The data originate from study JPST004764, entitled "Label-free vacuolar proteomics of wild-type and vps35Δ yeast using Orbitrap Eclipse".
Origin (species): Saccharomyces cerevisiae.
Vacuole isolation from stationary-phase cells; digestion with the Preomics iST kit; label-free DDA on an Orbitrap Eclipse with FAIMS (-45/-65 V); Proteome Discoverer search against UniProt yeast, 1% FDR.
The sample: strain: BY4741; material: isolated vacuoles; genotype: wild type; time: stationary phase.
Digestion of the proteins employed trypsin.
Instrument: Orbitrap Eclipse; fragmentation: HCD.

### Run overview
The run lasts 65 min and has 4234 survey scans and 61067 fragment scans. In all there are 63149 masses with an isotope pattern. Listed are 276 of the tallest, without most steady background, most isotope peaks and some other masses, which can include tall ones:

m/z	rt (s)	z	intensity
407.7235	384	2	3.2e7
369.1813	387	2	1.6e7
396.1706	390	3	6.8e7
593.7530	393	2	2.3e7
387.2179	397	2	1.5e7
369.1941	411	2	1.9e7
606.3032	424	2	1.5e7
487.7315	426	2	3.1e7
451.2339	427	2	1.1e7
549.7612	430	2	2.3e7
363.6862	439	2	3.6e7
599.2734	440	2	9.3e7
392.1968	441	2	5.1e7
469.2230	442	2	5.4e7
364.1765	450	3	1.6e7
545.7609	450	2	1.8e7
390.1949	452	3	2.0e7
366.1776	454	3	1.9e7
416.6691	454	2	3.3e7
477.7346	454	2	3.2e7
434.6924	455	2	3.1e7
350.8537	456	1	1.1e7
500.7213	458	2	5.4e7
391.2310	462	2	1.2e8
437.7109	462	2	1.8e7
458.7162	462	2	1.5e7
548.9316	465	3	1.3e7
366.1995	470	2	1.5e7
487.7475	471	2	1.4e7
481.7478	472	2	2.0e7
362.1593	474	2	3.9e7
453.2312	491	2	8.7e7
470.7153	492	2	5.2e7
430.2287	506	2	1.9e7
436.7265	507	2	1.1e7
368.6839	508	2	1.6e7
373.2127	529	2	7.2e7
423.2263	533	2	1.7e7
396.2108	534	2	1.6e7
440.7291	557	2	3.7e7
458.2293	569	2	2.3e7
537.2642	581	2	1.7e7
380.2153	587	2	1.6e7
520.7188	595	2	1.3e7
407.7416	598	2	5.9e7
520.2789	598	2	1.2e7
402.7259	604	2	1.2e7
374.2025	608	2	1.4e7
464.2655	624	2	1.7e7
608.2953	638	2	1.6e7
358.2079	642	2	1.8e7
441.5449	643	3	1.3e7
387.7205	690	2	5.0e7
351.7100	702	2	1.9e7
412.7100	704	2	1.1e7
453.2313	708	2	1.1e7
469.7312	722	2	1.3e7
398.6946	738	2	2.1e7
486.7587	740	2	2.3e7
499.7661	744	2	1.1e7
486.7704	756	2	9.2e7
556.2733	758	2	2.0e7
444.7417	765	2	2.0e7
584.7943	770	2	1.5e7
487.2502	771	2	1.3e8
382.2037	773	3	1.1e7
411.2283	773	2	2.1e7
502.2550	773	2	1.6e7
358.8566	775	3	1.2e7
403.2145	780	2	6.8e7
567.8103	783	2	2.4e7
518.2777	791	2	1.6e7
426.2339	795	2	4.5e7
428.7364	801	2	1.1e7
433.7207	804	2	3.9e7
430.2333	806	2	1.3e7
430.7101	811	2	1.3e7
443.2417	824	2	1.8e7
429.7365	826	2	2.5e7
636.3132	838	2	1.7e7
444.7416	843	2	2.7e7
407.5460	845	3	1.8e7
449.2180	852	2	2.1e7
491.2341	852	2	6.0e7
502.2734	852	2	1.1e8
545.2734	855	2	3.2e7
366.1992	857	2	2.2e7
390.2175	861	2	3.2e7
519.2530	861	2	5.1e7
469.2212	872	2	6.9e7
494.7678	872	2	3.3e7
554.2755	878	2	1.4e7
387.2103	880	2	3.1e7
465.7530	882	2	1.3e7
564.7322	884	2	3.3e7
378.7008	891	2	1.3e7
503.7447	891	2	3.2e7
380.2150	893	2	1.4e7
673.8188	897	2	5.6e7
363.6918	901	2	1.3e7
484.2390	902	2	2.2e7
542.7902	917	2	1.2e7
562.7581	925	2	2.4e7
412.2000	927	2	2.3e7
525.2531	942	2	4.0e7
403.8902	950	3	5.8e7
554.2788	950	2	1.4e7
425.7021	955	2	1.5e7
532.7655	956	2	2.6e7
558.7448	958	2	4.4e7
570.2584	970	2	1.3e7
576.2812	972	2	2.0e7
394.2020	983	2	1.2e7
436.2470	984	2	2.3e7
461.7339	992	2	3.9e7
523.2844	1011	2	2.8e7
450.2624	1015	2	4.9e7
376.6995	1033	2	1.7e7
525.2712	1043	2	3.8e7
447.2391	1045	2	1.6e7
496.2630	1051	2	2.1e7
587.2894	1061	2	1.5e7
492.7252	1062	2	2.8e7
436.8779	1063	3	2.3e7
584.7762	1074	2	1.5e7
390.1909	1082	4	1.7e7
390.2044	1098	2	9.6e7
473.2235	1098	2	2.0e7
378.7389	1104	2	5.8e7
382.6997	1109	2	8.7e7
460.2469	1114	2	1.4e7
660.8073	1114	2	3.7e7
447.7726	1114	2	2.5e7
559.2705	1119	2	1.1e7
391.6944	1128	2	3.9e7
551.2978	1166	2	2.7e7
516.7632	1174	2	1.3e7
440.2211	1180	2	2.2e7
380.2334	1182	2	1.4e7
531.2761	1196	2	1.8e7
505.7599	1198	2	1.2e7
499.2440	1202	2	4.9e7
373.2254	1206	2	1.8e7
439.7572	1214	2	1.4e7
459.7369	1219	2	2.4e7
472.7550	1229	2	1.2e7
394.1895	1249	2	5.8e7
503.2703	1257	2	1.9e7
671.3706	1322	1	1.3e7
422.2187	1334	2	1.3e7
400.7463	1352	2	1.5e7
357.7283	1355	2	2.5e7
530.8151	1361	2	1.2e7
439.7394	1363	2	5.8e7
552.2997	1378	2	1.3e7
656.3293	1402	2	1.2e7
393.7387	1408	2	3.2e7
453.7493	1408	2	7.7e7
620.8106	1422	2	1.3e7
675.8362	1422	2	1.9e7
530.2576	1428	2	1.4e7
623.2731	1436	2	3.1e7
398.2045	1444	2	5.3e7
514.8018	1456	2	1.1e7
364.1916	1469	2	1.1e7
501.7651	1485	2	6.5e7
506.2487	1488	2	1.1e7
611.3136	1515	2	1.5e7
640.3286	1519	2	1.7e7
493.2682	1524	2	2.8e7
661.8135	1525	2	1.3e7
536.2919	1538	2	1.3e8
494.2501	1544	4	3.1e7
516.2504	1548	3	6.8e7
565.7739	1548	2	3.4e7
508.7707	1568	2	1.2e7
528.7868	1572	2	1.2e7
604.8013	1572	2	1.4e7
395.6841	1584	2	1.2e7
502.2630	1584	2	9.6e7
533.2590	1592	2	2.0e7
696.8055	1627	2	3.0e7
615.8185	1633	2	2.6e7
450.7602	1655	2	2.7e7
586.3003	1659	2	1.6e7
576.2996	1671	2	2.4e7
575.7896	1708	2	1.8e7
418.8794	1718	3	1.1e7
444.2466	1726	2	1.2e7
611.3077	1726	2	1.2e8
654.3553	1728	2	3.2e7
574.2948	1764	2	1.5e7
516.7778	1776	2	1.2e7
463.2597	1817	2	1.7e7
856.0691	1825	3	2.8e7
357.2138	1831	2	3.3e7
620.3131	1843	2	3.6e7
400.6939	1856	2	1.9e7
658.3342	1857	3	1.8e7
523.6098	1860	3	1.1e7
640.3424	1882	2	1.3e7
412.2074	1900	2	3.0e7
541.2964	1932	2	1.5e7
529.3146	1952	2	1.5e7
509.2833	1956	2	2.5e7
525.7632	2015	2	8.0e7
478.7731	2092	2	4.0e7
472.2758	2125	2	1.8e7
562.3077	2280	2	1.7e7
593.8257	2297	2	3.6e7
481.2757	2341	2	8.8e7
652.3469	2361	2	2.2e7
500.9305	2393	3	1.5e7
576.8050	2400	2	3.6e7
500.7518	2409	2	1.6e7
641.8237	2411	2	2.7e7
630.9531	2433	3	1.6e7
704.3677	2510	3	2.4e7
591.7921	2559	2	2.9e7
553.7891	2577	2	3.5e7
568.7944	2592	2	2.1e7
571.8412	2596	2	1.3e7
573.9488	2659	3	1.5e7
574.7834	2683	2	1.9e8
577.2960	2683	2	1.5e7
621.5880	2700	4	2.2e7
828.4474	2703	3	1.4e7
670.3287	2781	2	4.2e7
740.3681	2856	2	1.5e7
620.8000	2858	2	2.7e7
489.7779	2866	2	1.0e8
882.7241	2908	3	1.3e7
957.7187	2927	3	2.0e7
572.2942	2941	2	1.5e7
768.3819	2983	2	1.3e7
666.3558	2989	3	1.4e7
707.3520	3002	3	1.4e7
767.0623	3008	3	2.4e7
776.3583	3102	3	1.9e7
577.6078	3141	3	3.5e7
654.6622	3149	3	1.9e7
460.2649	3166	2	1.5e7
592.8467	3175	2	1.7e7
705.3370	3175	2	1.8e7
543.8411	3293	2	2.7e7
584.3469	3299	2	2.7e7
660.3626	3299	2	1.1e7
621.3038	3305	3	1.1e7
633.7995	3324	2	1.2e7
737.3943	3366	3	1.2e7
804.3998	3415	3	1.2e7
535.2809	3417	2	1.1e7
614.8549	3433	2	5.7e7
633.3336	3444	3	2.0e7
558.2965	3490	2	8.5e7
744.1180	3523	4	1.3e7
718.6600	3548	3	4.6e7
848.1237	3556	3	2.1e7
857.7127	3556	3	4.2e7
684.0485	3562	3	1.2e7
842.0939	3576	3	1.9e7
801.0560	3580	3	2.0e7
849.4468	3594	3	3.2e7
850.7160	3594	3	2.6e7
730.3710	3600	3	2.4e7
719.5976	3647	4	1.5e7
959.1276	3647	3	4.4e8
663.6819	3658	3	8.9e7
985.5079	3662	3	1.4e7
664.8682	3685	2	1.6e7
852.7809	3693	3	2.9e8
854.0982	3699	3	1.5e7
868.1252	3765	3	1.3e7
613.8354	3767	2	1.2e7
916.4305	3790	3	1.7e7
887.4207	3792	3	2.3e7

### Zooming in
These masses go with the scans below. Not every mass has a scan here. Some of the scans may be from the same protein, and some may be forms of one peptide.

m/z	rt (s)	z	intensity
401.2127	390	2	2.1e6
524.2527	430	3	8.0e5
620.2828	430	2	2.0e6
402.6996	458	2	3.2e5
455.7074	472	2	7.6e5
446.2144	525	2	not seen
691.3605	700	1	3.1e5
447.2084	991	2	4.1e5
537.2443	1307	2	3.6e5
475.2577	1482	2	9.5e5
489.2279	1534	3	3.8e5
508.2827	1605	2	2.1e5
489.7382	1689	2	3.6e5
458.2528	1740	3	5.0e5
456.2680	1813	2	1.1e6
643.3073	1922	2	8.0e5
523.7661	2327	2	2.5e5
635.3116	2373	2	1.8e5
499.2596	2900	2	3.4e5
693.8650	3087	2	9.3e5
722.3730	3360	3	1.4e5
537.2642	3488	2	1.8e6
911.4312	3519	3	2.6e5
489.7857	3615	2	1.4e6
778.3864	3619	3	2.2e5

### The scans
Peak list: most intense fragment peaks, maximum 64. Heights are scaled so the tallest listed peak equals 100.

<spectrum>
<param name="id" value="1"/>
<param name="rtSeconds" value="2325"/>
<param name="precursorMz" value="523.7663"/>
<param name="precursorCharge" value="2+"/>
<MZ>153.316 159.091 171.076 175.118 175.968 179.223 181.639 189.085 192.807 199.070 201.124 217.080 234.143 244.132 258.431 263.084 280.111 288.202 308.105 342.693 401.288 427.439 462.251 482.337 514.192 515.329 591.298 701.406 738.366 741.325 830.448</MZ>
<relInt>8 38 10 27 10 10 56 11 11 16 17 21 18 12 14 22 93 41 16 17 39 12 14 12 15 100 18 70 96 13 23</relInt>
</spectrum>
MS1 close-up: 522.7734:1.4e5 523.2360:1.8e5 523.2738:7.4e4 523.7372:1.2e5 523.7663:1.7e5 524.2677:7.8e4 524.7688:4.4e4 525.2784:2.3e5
Proposed peptide: ESEWNILR
Match confidence: 0.99
Could also be: none found
From: GPI transamidase component GAA1 (GAA1, P39012)
Fragment matches: imm. W 159.09, y1 175.12, a2 189.09, b2-H2O 199.07, b2 217.08, y2 288.20, y5-NH3^2+ 342.69, y3 401.29, b4-H2O 514.19, y4 515.33, y5 701.41, y6 830.45

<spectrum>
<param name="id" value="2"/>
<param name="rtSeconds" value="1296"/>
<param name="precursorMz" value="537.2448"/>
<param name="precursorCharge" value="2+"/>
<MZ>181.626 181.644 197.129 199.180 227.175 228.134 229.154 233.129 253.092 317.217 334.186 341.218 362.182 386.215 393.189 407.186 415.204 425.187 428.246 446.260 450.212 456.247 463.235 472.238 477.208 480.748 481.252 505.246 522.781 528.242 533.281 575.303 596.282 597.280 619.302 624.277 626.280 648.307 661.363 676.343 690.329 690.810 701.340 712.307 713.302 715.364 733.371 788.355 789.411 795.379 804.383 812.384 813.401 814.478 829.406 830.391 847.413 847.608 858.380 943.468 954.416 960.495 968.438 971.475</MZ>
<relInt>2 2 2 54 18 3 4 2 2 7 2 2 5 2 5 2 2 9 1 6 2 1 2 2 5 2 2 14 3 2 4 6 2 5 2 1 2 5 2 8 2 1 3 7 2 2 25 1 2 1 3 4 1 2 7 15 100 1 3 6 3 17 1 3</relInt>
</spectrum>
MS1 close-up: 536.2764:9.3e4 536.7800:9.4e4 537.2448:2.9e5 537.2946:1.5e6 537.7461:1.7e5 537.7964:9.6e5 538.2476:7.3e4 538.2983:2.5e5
Proposed peptide: (pyro)-QIHDFM(ox)QR
Match confidence: 0.90
Could also be: none found
From: Monoglyceride lipase (YJU3, P28321)
Fragment matches: a2 197.13, a3 334.19, b3 362.18, y3-CH4SO 386.22, y6-CH4SO^2+ 393.19, y6^2+ 425.19, y3 450.21, b4 477.21, precursor-CH4SO^2+ 505.25, precursor-H2O^2+ 528.24, y4-CH4SO 533.28, a5 596.28, y4 597.28, b5 624.28, y5-CH4SO 648.31, y5 712.31

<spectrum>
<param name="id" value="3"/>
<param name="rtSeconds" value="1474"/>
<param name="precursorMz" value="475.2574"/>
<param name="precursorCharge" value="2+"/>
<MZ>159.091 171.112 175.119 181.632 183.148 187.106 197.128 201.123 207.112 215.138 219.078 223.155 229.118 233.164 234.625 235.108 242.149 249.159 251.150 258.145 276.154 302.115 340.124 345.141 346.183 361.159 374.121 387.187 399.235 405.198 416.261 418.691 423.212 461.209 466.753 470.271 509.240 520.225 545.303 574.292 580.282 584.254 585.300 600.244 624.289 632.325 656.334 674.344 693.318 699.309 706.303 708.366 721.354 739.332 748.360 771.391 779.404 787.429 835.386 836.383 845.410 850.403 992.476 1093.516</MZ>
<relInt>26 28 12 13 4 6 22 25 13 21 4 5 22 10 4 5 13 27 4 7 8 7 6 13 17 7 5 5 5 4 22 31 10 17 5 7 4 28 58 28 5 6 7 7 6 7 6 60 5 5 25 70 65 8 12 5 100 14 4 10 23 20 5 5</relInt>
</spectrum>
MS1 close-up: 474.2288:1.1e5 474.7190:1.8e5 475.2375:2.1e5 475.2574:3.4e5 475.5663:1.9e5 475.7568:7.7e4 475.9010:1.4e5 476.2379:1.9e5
Proposed peptide: GLAYEQLR
Match confidence: 0.98
Could also be: none found
From: Phosphatidylinositol 4-kinase LSB6 (LSB6, P42951)
Fragment matches: b2 171.11, y1 175.12, b3 242.15, y3-NH3 399.24, y3 416.26, y4 545.30, y5 708.37, y6 779.40

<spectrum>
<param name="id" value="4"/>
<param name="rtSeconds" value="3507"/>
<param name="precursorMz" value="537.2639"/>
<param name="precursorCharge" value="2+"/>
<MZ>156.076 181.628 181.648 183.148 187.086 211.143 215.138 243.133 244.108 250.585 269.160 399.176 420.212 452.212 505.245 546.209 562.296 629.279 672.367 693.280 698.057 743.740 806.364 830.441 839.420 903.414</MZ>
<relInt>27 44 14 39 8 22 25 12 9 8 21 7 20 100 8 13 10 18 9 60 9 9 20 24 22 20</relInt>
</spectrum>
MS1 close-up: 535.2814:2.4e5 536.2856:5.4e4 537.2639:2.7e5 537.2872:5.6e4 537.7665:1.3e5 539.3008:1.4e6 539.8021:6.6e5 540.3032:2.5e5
Proposed peptide: GIPLFM(ox)WGH
Match confidence: 0.99
Could also be: none found
From: Monoglyceride lipase (YJU3, P28321)
Fragment matches: y1 156.08, int. IP-CO 183.15, int. IP 211.14, int. WG 244.11, y3 399.18, y7-CH4SO^2+ 420.21, y7^2+ 452.21, int. PLFM(ox) 505.25, y4 546.21, y5-CH4SO 629.28, y5 693.28, y6 806.36, y7-CH4SO 839.42, y7 903.41

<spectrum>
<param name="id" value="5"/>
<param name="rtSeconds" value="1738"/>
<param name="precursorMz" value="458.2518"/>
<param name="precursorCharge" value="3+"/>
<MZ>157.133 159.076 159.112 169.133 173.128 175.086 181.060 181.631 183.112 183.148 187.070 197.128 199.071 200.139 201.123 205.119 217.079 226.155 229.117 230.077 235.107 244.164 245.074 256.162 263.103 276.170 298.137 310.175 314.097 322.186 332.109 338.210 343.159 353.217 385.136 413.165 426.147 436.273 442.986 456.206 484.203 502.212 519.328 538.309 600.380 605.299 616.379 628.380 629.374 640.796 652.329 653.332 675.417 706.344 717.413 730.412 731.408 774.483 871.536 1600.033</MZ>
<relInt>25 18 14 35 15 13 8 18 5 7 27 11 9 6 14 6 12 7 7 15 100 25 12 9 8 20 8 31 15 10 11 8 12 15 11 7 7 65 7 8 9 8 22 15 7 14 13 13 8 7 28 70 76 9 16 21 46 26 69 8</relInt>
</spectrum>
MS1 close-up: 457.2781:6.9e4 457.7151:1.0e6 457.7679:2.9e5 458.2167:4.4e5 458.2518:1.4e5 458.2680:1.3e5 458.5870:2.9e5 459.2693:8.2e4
Proposed peptide: ADESVPVGVFKPK
Match confidence: 0.99
Could also be: none found
From: Phosphatidylinositol 4-kinase LSB6 (LSB6, P42951)
Fragment matches: a2 159.08, b2 187.07, y2-H2O 226.16, y2 244.16, int. VGV 256.16, int. DES-H2O 314.10, int. DES 332.11, y6^2+ 338.21, y10^3+ 353.22, b4-H2O 385.14, y8^2+ 436.27, b5-H2O 484.20, b5 502.21, y4 519.33, int. PVGVFK 628.38, y6 675.42, y7 774.48, y8 871.54

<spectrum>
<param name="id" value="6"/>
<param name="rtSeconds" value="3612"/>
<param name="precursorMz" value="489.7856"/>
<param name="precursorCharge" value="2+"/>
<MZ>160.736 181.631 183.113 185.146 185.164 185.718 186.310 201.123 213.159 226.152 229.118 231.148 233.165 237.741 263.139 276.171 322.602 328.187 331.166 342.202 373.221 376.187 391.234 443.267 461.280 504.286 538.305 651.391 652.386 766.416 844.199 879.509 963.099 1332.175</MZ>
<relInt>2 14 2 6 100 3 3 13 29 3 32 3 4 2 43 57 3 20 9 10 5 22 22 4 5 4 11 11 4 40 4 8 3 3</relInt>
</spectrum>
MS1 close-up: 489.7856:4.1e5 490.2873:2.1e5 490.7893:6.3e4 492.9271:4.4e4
Proposed peptide: VLDLFKPF
Match confidence: 0.99
Could also be: none found
From: Protein transport protein SEC61 (SEC61, P32915)
Fragment matches: a2 185.16, int. LD-CO 201.12, b2 213.16, int. LD 229.12, y2 263.14, int. FK 276.17, b3 328.19, int. LDL 342.20, y3-H2O 373.22, int. DLF 376.19, y3 391.23, int. DLFK 504.29, y4 538.31, y5 651.39, y6 766.42, y7 879.51

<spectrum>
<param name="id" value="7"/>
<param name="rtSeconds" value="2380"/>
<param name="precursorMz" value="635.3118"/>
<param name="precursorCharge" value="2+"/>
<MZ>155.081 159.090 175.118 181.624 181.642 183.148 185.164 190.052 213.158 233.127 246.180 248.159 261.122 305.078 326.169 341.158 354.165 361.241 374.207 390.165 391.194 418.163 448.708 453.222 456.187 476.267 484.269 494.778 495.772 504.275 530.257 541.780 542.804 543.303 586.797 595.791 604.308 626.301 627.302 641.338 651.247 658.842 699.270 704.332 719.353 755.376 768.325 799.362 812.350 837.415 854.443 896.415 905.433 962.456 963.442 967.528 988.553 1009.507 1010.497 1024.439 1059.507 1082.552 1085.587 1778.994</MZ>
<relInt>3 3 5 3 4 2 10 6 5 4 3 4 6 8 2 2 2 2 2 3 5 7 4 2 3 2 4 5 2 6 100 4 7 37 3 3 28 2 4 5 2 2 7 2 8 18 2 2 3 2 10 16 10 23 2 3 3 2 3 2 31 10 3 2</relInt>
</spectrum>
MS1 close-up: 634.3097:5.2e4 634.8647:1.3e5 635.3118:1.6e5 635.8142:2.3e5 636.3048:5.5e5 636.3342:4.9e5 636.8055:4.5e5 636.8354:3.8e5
Proposed peptide: YPLPGMYSDVK
Match confidence: 0.90
Could also be: none found
From: Phosphatidylinositol 4-kinase LSB6 (LSB6, P42951)
Fragment matches: a2 233.13, y2 246.18, b2 261.12, b3 374.21, y8^2+ 448.71, precursor-H2O^2+ 626.30, y7 799.36, y8 896.42, y9 1009.51, b9 1024.44

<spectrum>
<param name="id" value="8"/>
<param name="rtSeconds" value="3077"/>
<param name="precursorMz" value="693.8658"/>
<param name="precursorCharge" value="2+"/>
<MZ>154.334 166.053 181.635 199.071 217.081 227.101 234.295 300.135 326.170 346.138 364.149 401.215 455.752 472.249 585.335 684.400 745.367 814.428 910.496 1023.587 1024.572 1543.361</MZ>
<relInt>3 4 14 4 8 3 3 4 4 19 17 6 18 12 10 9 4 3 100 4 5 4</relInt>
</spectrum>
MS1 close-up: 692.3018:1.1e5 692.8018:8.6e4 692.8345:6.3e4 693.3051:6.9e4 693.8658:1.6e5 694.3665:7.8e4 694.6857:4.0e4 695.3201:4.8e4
Proposed peptide: ESFLPEVIAPER
Match confidence: 0.99
Could also be: none found
From: Protein transport protein SEC61 (SEC61, P32915)
Fragment matches: b2-H2O 199.07, b2 217.08, int. PE 227.10, int. PEV 326.17, b3-H2O 346.14, b3 364.15, y3 401.22, y8^2+ 455.75, y4 472.25, y5 585.34, y6 684.40, y8 910.50, y9 1023.59

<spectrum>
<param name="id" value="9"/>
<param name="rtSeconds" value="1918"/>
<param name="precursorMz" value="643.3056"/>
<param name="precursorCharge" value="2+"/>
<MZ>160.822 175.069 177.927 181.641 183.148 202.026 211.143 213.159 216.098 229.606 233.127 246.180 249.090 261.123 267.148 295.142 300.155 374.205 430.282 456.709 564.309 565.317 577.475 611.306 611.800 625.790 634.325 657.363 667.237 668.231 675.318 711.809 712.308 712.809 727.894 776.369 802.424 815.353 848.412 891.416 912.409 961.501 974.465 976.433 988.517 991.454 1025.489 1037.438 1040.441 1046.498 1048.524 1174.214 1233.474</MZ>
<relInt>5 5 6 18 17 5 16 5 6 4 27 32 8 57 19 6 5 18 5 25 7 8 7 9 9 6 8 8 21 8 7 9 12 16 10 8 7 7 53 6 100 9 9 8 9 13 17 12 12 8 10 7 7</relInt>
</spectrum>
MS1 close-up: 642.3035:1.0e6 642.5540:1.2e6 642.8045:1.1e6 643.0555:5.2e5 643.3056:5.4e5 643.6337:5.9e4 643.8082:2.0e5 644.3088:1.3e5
Compared with scan 7, this peptide measures about 15.99 Da heavier. Shared peaks include that scan's b2, b3 and y2. Shifted by that mass, divided by the ion's charge: scan 7's b9 to 1040.44, y7 to 815.35, y8 to 912.41, y8^2+ to 456.71, y9 to 1025.49.
Proposed peptide: YPLPGM(ox)YSDVK
Match confidence: 0.90
Could also be: none found
From: Phosphatidylinositol 4-kinase LSB6 (LSB6, P42951)
Fragment matches: int. PL-CO 183.15, int. PL 211.14, a2 233.13, y2 246.18, b2 261.12, b3 374.21, y8^2+ 456.71, y5 611.31, int. PGM(ox)YSD 667.24, b6 675.32, y7 815.35, y8-CH4SO 848.41, y8 912.41, y9-CH4SO 961.50, b9-CH4SO 976.43, y9 1025.49, b9 1040.44

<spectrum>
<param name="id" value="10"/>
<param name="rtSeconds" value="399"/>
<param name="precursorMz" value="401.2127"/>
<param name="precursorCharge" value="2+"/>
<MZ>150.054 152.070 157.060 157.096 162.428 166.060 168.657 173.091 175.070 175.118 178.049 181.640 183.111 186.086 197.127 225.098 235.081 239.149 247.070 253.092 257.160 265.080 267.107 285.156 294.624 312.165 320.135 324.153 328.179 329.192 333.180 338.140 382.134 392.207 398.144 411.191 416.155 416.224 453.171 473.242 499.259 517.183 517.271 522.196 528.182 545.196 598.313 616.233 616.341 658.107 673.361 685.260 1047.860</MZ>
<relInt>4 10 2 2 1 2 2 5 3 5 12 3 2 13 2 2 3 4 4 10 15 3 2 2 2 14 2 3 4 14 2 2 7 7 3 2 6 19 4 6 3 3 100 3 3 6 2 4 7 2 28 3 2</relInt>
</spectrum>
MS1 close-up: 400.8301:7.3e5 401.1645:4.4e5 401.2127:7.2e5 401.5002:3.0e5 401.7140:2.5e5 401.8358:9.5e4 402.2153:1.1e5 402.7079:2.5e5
Proposed peptide: GAGVTSPGR
Match confidence: 0.99
Could also be: none found
From: Monoglyceride lipase (YJU3, P28321)
Fragment matches: int. GV 157.10, y1 175.12, b3 186.09, a4 257.16, b4 285.16, y3-NH3 312.17, y7-H2O^2+ 328.18, y3 329.19, precursor-H2O^2+ 392.21, y4 416.22, b6 473.24, y5-H2O 499.26, y5 517.27, y6 616.34, y7 673.36

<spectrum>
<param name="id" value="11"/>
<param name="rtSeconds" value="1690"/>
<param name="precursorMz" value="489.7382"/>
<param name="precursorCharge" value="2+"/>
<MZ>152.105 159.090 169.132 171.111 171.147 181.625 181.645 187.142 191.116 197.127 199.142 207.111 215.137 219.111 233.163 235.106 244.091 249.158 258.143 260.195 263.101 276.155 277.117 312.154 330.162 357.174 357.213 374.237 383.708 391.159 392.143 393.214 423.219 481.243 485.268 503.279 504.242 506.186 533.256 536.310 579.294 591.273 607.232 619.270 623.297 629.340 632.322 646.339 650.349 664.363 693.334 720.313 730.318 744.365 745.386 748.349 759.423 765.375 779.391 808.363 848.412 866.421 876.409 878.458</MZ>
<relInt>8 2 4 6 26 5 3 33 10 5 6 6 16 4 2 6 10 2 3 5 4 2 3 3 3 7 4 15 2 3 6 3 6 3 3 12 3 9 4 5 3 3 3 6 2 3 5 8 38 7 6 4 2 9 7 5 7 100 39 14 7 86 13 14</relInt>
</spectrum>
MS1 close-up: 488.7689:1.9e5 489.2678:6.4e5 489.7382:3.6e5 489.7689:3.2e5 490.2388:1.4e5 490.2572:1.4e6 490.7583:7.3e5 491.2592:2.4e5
Proposed peptide: GLDNWM(ox)VK
Match confidence: 0.90
Could also be: none found
From: Phosphatidylinositol 4-kinase LSB6 (LSB6, P42951)
Fragment matches: imm. W 159.09, b2 171.11, a3 258.14, y3 393.21, y4 579.29, y5-CH4SO 629.34, y5 693.33, y6-CH4SO 744.37, y6 808.36
Apparently also in the isolation window: LTDFENLK (2+), giving b2 215.14, y2 260.20, b3 330.16, y3 374.24, y4 503.28, y5 650.35, b6 720.31, y6 765.38, y7 866.42

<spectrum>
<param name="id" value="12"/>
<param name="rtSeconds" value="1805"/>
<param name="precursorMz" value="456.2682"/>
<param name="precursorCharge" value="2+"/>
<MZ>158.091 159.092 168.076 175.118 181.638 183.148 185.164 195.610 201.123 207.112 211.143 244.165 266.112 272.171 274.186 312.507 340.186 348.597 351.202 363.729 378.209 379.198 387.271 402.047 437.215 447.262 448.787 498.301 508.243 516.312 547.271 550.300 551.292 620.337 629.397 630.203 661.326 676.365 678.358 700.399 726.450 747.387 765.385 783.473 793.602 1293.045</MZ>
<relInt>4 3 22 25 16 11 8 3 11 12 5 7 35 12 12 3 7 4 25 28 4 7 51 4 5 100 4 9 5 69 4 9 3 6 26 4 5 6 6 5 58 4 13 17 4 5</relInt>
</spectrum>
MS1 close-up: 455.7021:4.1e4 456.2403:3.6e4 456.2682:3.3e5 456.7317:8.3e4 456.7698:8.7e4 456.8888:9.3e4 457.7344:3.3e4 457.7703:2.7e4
Proposed peptide: QGPLELVR
Match confidence: 0.99
Could also be: none found
From: Phosphatidylinositol 4-kinase LSB6 (LSB6, P42951)
Fragment matches: a2 158.09, b2-H2O 168.08, y1 175.12, int. PL-CO 183.15, int. PL 211.14, b3-NH3 266.11, y2 274.19, int. PLE 340.19, y6^2+ 363.73, b4-H2O 378.21, b4-NH3 379.20, y3 387.27, precursor-H2O^2+ 447.26, y4-H2O 498.30, b5-NH3 508.24, y4 516.31, b6-H2O 620.34, y5 629.40, y6 726.45, y7 783.47

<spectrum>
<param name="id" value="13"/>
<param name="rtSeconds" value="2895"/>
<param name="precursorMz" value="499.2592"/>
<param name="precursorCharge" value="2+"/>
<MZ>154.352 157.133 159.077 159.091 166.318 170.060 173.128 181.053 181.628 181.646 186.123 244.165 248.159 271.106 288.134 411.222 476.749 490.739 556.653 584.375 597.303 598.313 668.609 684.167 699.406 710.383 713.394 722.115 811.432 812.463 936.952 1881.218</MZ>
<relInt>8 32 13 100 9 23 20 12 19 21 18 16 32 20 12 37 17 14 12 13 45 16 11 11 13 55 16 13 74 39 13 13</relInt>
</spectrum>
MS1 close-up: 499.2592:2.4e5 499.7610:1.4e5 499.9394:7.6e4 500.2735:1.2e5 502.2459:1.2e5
Proposed peptide: WTLWYTK
Match confidence: 0.99
Could also be: none found
From: Eukaryotic translation initiation factor 4E (CDC33, P07260)
Fragment matches: imm. W 159.09, y2 248.16, b2 288.13, y3 411.22, precursor-NH3^2+ 490.74, y4 597.30, y5 710.38, y6 811.43

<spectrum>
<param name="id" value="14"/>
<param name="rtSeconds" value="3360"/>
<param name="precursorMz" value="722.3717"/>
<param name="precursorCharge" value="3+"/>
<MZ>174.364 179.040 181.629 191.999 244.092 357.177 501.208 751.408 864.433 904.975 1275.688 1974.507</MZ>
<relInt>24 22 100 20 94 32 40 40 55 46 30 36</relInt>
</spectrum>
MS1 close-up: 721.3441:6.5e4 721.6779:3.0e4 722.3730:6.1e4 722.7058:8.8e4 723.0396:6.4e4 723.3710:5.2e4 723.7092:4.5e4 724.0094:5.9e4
Proposed peptide: NEISGYIGSGPLIILHPHTM(ox)
Match confidence: 0.90
Could also be: none found
From: Monoglyceride lipase (YJU3, P28321)
Fragment matches: b2 244.09, b3 357.18, y4 501.21, y14^2+ 751.41, y7 864.43, y17^2+ 904.98

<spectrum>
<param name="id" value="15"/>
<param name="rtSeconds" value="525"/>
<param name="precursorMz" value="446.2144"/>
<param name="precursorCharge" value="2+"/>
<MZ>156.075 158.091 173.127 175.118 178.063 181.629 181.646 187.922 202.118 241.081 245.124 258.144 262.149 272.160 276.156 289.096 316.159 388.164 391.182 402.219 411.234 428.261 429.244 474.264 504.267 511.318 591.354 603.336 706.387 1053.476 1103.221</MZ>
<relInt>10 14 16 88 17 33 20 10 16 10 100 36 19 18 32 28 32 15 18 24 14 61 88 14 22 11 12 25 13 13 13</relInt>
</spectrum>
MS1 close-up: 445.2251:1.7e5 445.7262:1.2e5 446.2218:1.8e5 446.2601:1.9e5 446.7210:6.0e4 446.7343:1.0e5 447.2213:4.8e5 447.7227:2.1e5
Proposed peptide: C(cam)QVIDEK
Match confidence: 0.95
Could also be: none found
From: Phosphatidylinositol 4-kinase LSB6 (LSB6, P42951)
Fragment matches: y2-H2O 258.14, y2 276.16, b2 289.10, b3 388.16, y3 391.18, y4 504.27, y5 603.34

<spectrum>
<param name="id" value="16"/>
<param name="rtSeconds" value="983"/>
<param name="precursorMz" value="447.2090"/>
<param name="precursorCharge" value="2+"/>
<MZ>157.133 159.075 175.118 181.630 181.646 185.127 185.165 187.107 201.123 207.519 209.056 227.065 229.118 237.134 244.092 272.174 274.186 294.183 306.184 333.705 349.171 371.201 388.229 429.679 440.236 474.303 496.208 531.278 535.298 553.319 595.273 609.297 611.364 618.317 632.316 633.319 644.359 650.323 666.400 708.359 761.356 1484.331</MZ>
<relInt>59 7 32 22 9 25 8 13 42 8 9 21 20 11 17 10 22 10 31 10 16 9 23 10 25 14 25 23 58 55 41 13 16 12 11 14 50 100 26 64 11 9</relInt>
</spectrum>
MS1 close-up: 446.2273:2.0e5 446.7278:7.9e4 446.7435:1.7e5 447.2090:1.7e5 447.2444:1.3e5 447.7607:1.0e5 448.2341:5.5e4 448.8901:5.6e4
Proposed peptide: DQDFNVR
Match confidence: 0.99
Could also be: none found
From: Phosphatidylinositol 4-kinase LSB6 (LSB6, P42951)
Fragment matches: y1 175.12, b2-NH3 227.07, b2 244.09, y2 274.19, y3-NH3 371.20, y3 388.23, y4 535.30, y5-H2O 632.32, y5 650.32, y6-NH3 761.36

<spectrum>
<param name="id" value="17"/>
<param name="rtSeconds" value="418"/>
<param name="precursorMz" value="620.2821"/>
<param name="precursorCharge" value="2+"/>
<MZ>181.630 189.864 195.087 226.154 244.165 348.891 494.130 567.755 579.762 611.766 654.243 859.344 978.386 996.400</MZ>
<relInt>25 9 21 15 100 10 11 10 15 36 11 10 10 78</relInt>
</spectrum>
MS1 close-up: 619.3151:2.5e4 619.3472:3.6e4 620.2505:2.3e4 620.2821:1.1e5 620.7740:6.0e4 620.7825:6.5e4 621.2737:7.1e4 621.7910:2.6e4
Proposed peptide: HGQDDTINDPK
Match confidence: 0.85
Could also be: none found
From: Monoglyceride lipase (YJU3, P28321)
Fragment matches: b2 195.09, y2-H2O 226.15, y2 244.17, precursor-NH3^2+ 611.77, b6 654.24, b9-H2O 978.39, b9 996.40

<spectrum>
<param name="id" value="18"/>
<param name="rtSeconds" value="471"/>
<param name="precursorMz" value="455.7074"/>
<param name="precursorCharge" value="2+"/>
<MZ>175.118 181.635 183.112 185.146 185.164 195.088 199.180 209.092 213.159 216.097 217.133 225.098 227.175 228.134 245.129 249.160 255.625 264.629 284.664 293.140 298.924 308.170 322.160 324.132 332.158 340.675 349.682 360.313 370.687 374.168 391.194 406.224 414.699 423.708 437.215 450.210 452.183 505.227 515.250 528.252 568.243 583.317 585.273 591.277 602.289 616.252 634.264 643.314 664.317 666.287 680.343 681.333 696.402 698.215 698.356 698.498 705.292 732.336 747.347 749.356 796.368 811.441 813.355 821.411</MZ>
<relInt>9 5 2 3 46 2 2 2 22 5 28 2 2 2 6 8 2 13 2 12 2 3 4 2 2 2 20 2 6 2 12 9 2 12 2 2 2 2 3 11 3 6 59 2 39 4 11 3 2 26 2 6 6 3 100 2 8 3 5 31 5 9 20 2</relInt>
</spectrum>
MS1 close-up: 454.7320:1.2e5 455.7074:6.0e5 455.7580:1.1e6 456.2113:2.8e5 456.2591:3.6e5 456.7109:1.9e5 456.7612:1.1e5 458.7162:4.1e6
Proposed peptide: PFSEQM(ox)R
Match confidence: 0.80
Could also be: none found
From: Phosphatidylinositol 4-kinase LSB6 (LSB6, P42951), if the peptide is right
Fragment matches: y1 175.12, a2 217.13, b2 245.13, y2 322.16, b3 332.16, precursor-CH4SO^2+ 423.71, y3 450.21, y5-CH4SO 602.29, y5 666.29, y6-CH4SO 749.36, y6 813.36

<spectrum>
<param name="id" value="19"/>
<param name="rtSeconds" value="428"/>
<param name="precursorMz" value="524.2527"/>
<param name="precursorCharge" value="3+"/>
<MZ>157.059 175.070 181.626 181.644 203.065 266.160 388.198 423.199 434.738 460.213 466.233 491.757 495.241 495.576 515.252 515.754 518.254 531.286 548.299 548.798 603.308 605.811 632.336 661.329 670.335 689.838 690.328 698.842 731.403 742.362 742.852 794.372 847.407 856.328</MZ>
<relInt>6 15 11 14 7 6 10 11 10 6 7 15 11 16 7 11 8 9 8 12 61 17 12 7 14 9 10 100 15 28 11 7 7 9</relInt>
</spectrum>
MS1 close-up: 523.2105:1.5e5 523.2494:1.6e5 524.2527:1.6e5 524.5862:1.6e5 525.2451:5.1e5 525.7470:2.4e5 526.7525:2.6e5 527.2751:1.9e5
Proposed peptide: SSGEDINHKPETTR
Match confidence: 0.99
Could also be: none found
From: Phosphatidylinositol 4-kinase LSB6 (LSB6, P42951)
Fragment matches: b2-H2O 157.06, b2 175.07, int. HK 266.16, y7^2+ 434.74, y12^3+ 466.23, y8^2+ 491.76, y13^3+ 495.24, y13^3+ 13C 495.58, precursor-H2O^3+ 518.25, y9^2+ 548.30, y5 603.31, y10^2+ 605.81, y11-H2O^2+ 661.33, y11^2+ 670.34, y12-H2O^2+ 689.84, y12-NH3^2+ 690.33, y12^2+ 698.84, y6 731.40, y13^2+ 742.36

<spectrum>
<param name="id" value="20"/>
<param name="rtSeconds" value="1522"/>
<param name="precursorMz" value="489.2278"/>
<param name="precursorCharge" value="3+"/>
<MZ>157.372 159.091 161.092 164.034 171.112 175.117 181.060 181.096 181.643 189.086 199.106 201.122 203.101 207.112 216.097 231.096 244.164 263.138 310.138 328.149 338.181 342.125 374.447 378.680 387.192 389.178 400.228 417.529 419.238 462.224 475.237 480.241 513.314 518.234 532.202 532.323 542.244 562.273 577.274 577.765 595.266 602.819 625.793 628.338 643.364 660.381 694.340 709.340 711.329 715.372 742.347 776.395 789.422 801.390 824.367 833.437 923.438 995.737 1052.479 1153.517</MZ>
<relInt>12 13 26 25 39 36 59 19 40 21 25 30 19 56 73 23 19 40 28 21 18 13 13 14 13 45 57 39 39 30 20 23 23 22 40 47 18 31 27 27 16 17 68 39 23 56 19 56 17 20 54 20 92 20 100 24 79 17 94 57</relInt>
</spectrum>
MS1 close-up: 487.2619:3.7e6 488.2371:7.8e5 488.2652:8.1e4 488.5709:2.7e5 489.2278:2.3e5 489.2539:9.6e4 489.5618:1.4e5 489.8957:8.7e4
Proposed peptide: SQPTEVDFSHYR
Match confidence: 0.99
Could also be: none found
From: ATP synthase subunit d, mitochondrial (ATP7, P30902)
Fragment matches: y1 175.12, b2 216.10, int. PTE-H2O 310.14, int. PTE 328.15, y2 338.18, y10^3+ 417.53, y7^2+ 462.22, y3 475.24, y8-NH3^2+ 518.23, int. PTEVD 542.24, y4 562.27, y9^2+ 577.27, y10^2+ 625.79, y5 709.34, y6 824.37, y7 923.44, y8 1052.48, y9 1153.52

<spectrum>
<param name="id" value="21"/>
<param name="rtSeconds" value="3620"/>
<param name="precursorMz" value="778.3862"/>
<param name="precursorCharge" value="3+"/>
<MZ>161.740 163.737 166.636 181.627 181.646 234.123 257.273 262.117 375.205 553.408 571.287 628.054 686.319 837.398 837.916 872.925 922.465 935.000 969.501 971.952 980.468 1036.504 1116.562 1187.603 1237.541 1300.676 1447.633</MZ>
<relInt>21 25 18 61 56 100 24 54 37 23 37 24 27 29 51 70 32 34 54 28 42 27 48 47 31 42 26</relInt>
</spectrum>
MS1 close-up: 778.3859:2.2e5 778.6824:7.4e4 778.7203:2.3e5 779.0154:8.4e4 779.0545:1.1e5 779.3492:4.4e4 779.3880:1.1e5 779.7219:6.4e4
Proposed peptide: NFIDVAGGSGDIAFGLLDHAESK
Match confidence: 0.99
Could also be: none found
From: 2-methoxy-6-polyprenyl-1,4-benzoquinol methylase, mitochondrial (COQ5, P49017)
Fragment matches: a2 234.12, b2 262.12, b3 375.21, y5 571.29, y6 686.32, y17^2+ 837.40, y18^2+ 872.93, y19^2+ 922.47, y9 969.50, y21^2+ 1036.50, y10 1116.56, y11 1187.60, y12 1300.68

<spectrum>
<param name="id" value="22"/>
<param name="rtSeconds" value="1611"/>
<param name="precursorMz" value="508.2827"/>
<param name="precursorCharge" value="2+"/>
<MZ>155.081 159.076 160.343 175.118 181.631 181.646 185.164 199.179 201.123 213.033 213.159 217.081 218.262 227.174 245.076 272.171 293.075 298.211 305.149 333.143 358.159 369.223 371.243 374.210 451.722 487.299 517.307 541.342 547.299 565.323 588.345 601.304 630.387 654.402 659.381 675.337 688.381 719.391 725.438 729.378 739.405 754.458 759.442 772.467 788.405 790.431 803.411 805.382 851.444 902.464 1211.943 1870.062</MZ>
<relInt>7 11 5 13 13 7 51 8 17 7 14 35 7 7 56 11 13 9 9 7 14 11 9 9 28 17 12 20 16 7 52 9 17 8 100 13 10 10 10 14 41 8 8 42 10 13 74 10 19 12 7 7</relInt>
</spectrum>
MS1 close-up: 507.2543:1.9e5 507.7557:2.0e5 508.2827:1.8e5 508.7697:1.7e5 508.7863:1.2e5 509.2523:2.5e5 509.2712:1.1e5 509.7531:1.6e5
Proposed peptide: IVDM(ox)GLVPR
Match confidence: 0.99
Could also be: none found
From: GPI transamidase component GAA1 (GAA1, P39012)
Fragment matches: y1 175.12, a2 185.16, b2 213.16, y2 272.17, y3 371.24, y5 541.34, y6 688.38, y7-CH4SO 739.41, y7 803.41, y8 902.46
Apparently also in the isolation window: DELATLQAR (2+), giving b2 245.08, b3 358.16, y3 374.21, y4 487.30, y5 588.35, y6 659.38, y7 772.47

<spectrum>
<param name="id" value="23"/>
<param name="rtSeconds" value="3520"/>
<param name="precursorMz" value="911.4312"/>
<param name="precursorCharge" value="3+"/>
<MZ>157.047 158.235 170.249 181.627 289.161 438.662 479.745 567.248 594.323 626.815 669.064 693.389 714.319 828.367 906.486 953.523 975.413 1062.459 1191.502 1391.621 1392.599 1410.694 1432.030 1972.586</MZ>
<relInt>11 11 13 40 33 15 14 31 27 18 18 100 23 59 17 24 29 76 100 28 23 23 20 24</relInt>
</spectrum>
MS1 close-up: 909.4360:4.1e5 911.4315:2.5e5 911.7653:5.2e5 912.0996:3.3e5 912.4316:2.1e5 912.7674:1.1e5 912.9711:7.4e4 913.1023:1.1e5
Proposed peptide: LETHLVPYTDTASIESFNFYDNR
Match confidence: 0.99
Could also be: none found
From: Phosphatidylinositol 4-kinase LSB6 (LSB6, P42951)
Fragment matches: y2 289.16, y4 567.25, b5 594.32, b11-H2O^2+ 626.82, b6 693.39, y5 714.32, y6 828.37, b8 953.52, y8 1062.46, y9 1191.50, y11 1391.62, b13-H2O 1410.69

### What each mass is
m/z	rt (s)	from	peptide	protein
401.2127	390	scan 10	GAGVTSPGR	YJU3
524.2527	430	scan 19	SSGEDINHKPETTR	LSB6
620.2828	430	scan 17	HGQDDTINDPK	YJU3
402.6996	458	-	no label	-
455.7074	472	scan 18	PFSEQM(ox)R (uncertain)	LSB6, if the peptide is right
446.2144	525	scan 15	C(cam)QVIDEK	LSB6
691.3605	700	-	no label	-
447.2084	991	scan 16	DQDFNVR	LSB6
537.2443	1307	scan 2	(pyro)-QIHDFM(ox)QR	YJU3
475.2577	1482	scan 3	GLAYEQLR	LSB6
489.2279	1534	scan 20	SQPTEVDFSHYR	ATP7
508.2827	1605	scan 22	IVDM(ox)GLVPR	GAA1
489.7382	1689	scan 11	GLDNWM(ox)VK	LSB6
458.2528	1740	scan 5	ADESVPVGVFKPK	LSB6
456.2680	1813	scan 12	QGPLELVR	LSB6
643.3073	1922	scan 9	YPLPGM(ox)YSDVK	LSB6
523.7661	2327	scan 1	ESEWNILR	GAA1
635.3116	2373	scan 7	YPLPGMYSDVK	LSB6
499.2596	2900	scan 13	WTLWYTK	CDC33
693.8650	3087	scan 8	ESFLPEVIAPER	SEC61
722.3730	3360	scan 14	NEISGYIGSGPLIILHPHTM(ox)	YJU3
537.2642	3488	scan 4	GIPLFM(ox)WGH	YJU3
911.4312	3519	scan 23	LETHLVPYTDTASIESFNFYDNR	LSB6
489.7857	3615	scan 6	VLDLFKPF	SEC61
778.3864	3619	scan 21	NFIDVAGGSGDIAFGLLDHAESK	COQ5

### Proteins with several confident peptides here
- Scans 1 and 22: 2 peptides of GPI transamidase component GAA1 (GAA1, P39012). These scans cover residues 11-19 and 69-76 of its 614 residues.
- Scans 2, 4, 10, 14 and 17: 5 peptides of Monoglyceride lipase (YJU3, P28321). These scans cover residues 77-85, 114-122, 140-159, 214-221 and 247-257 of its 313 residues.
- Scans 3, 5, 7, 9, 11, 12, 15, 16, 19 and 23: 9 peptides of Phosphatidylinositol 4-kinase LSB6 (LSB6, P42951). These scans cover residues 128-135, 182-194, 243-265, 302-312, 319-332, 389-396, 477-483, 508-515 and 519-525 of its 607 residues. Scan 18 may belong here too.
- Scans 6 and 8: 2 peptides of Protein transport protein SEC61 (SEC61, P32915). These scans cover residues 6-25 of its 480 residues.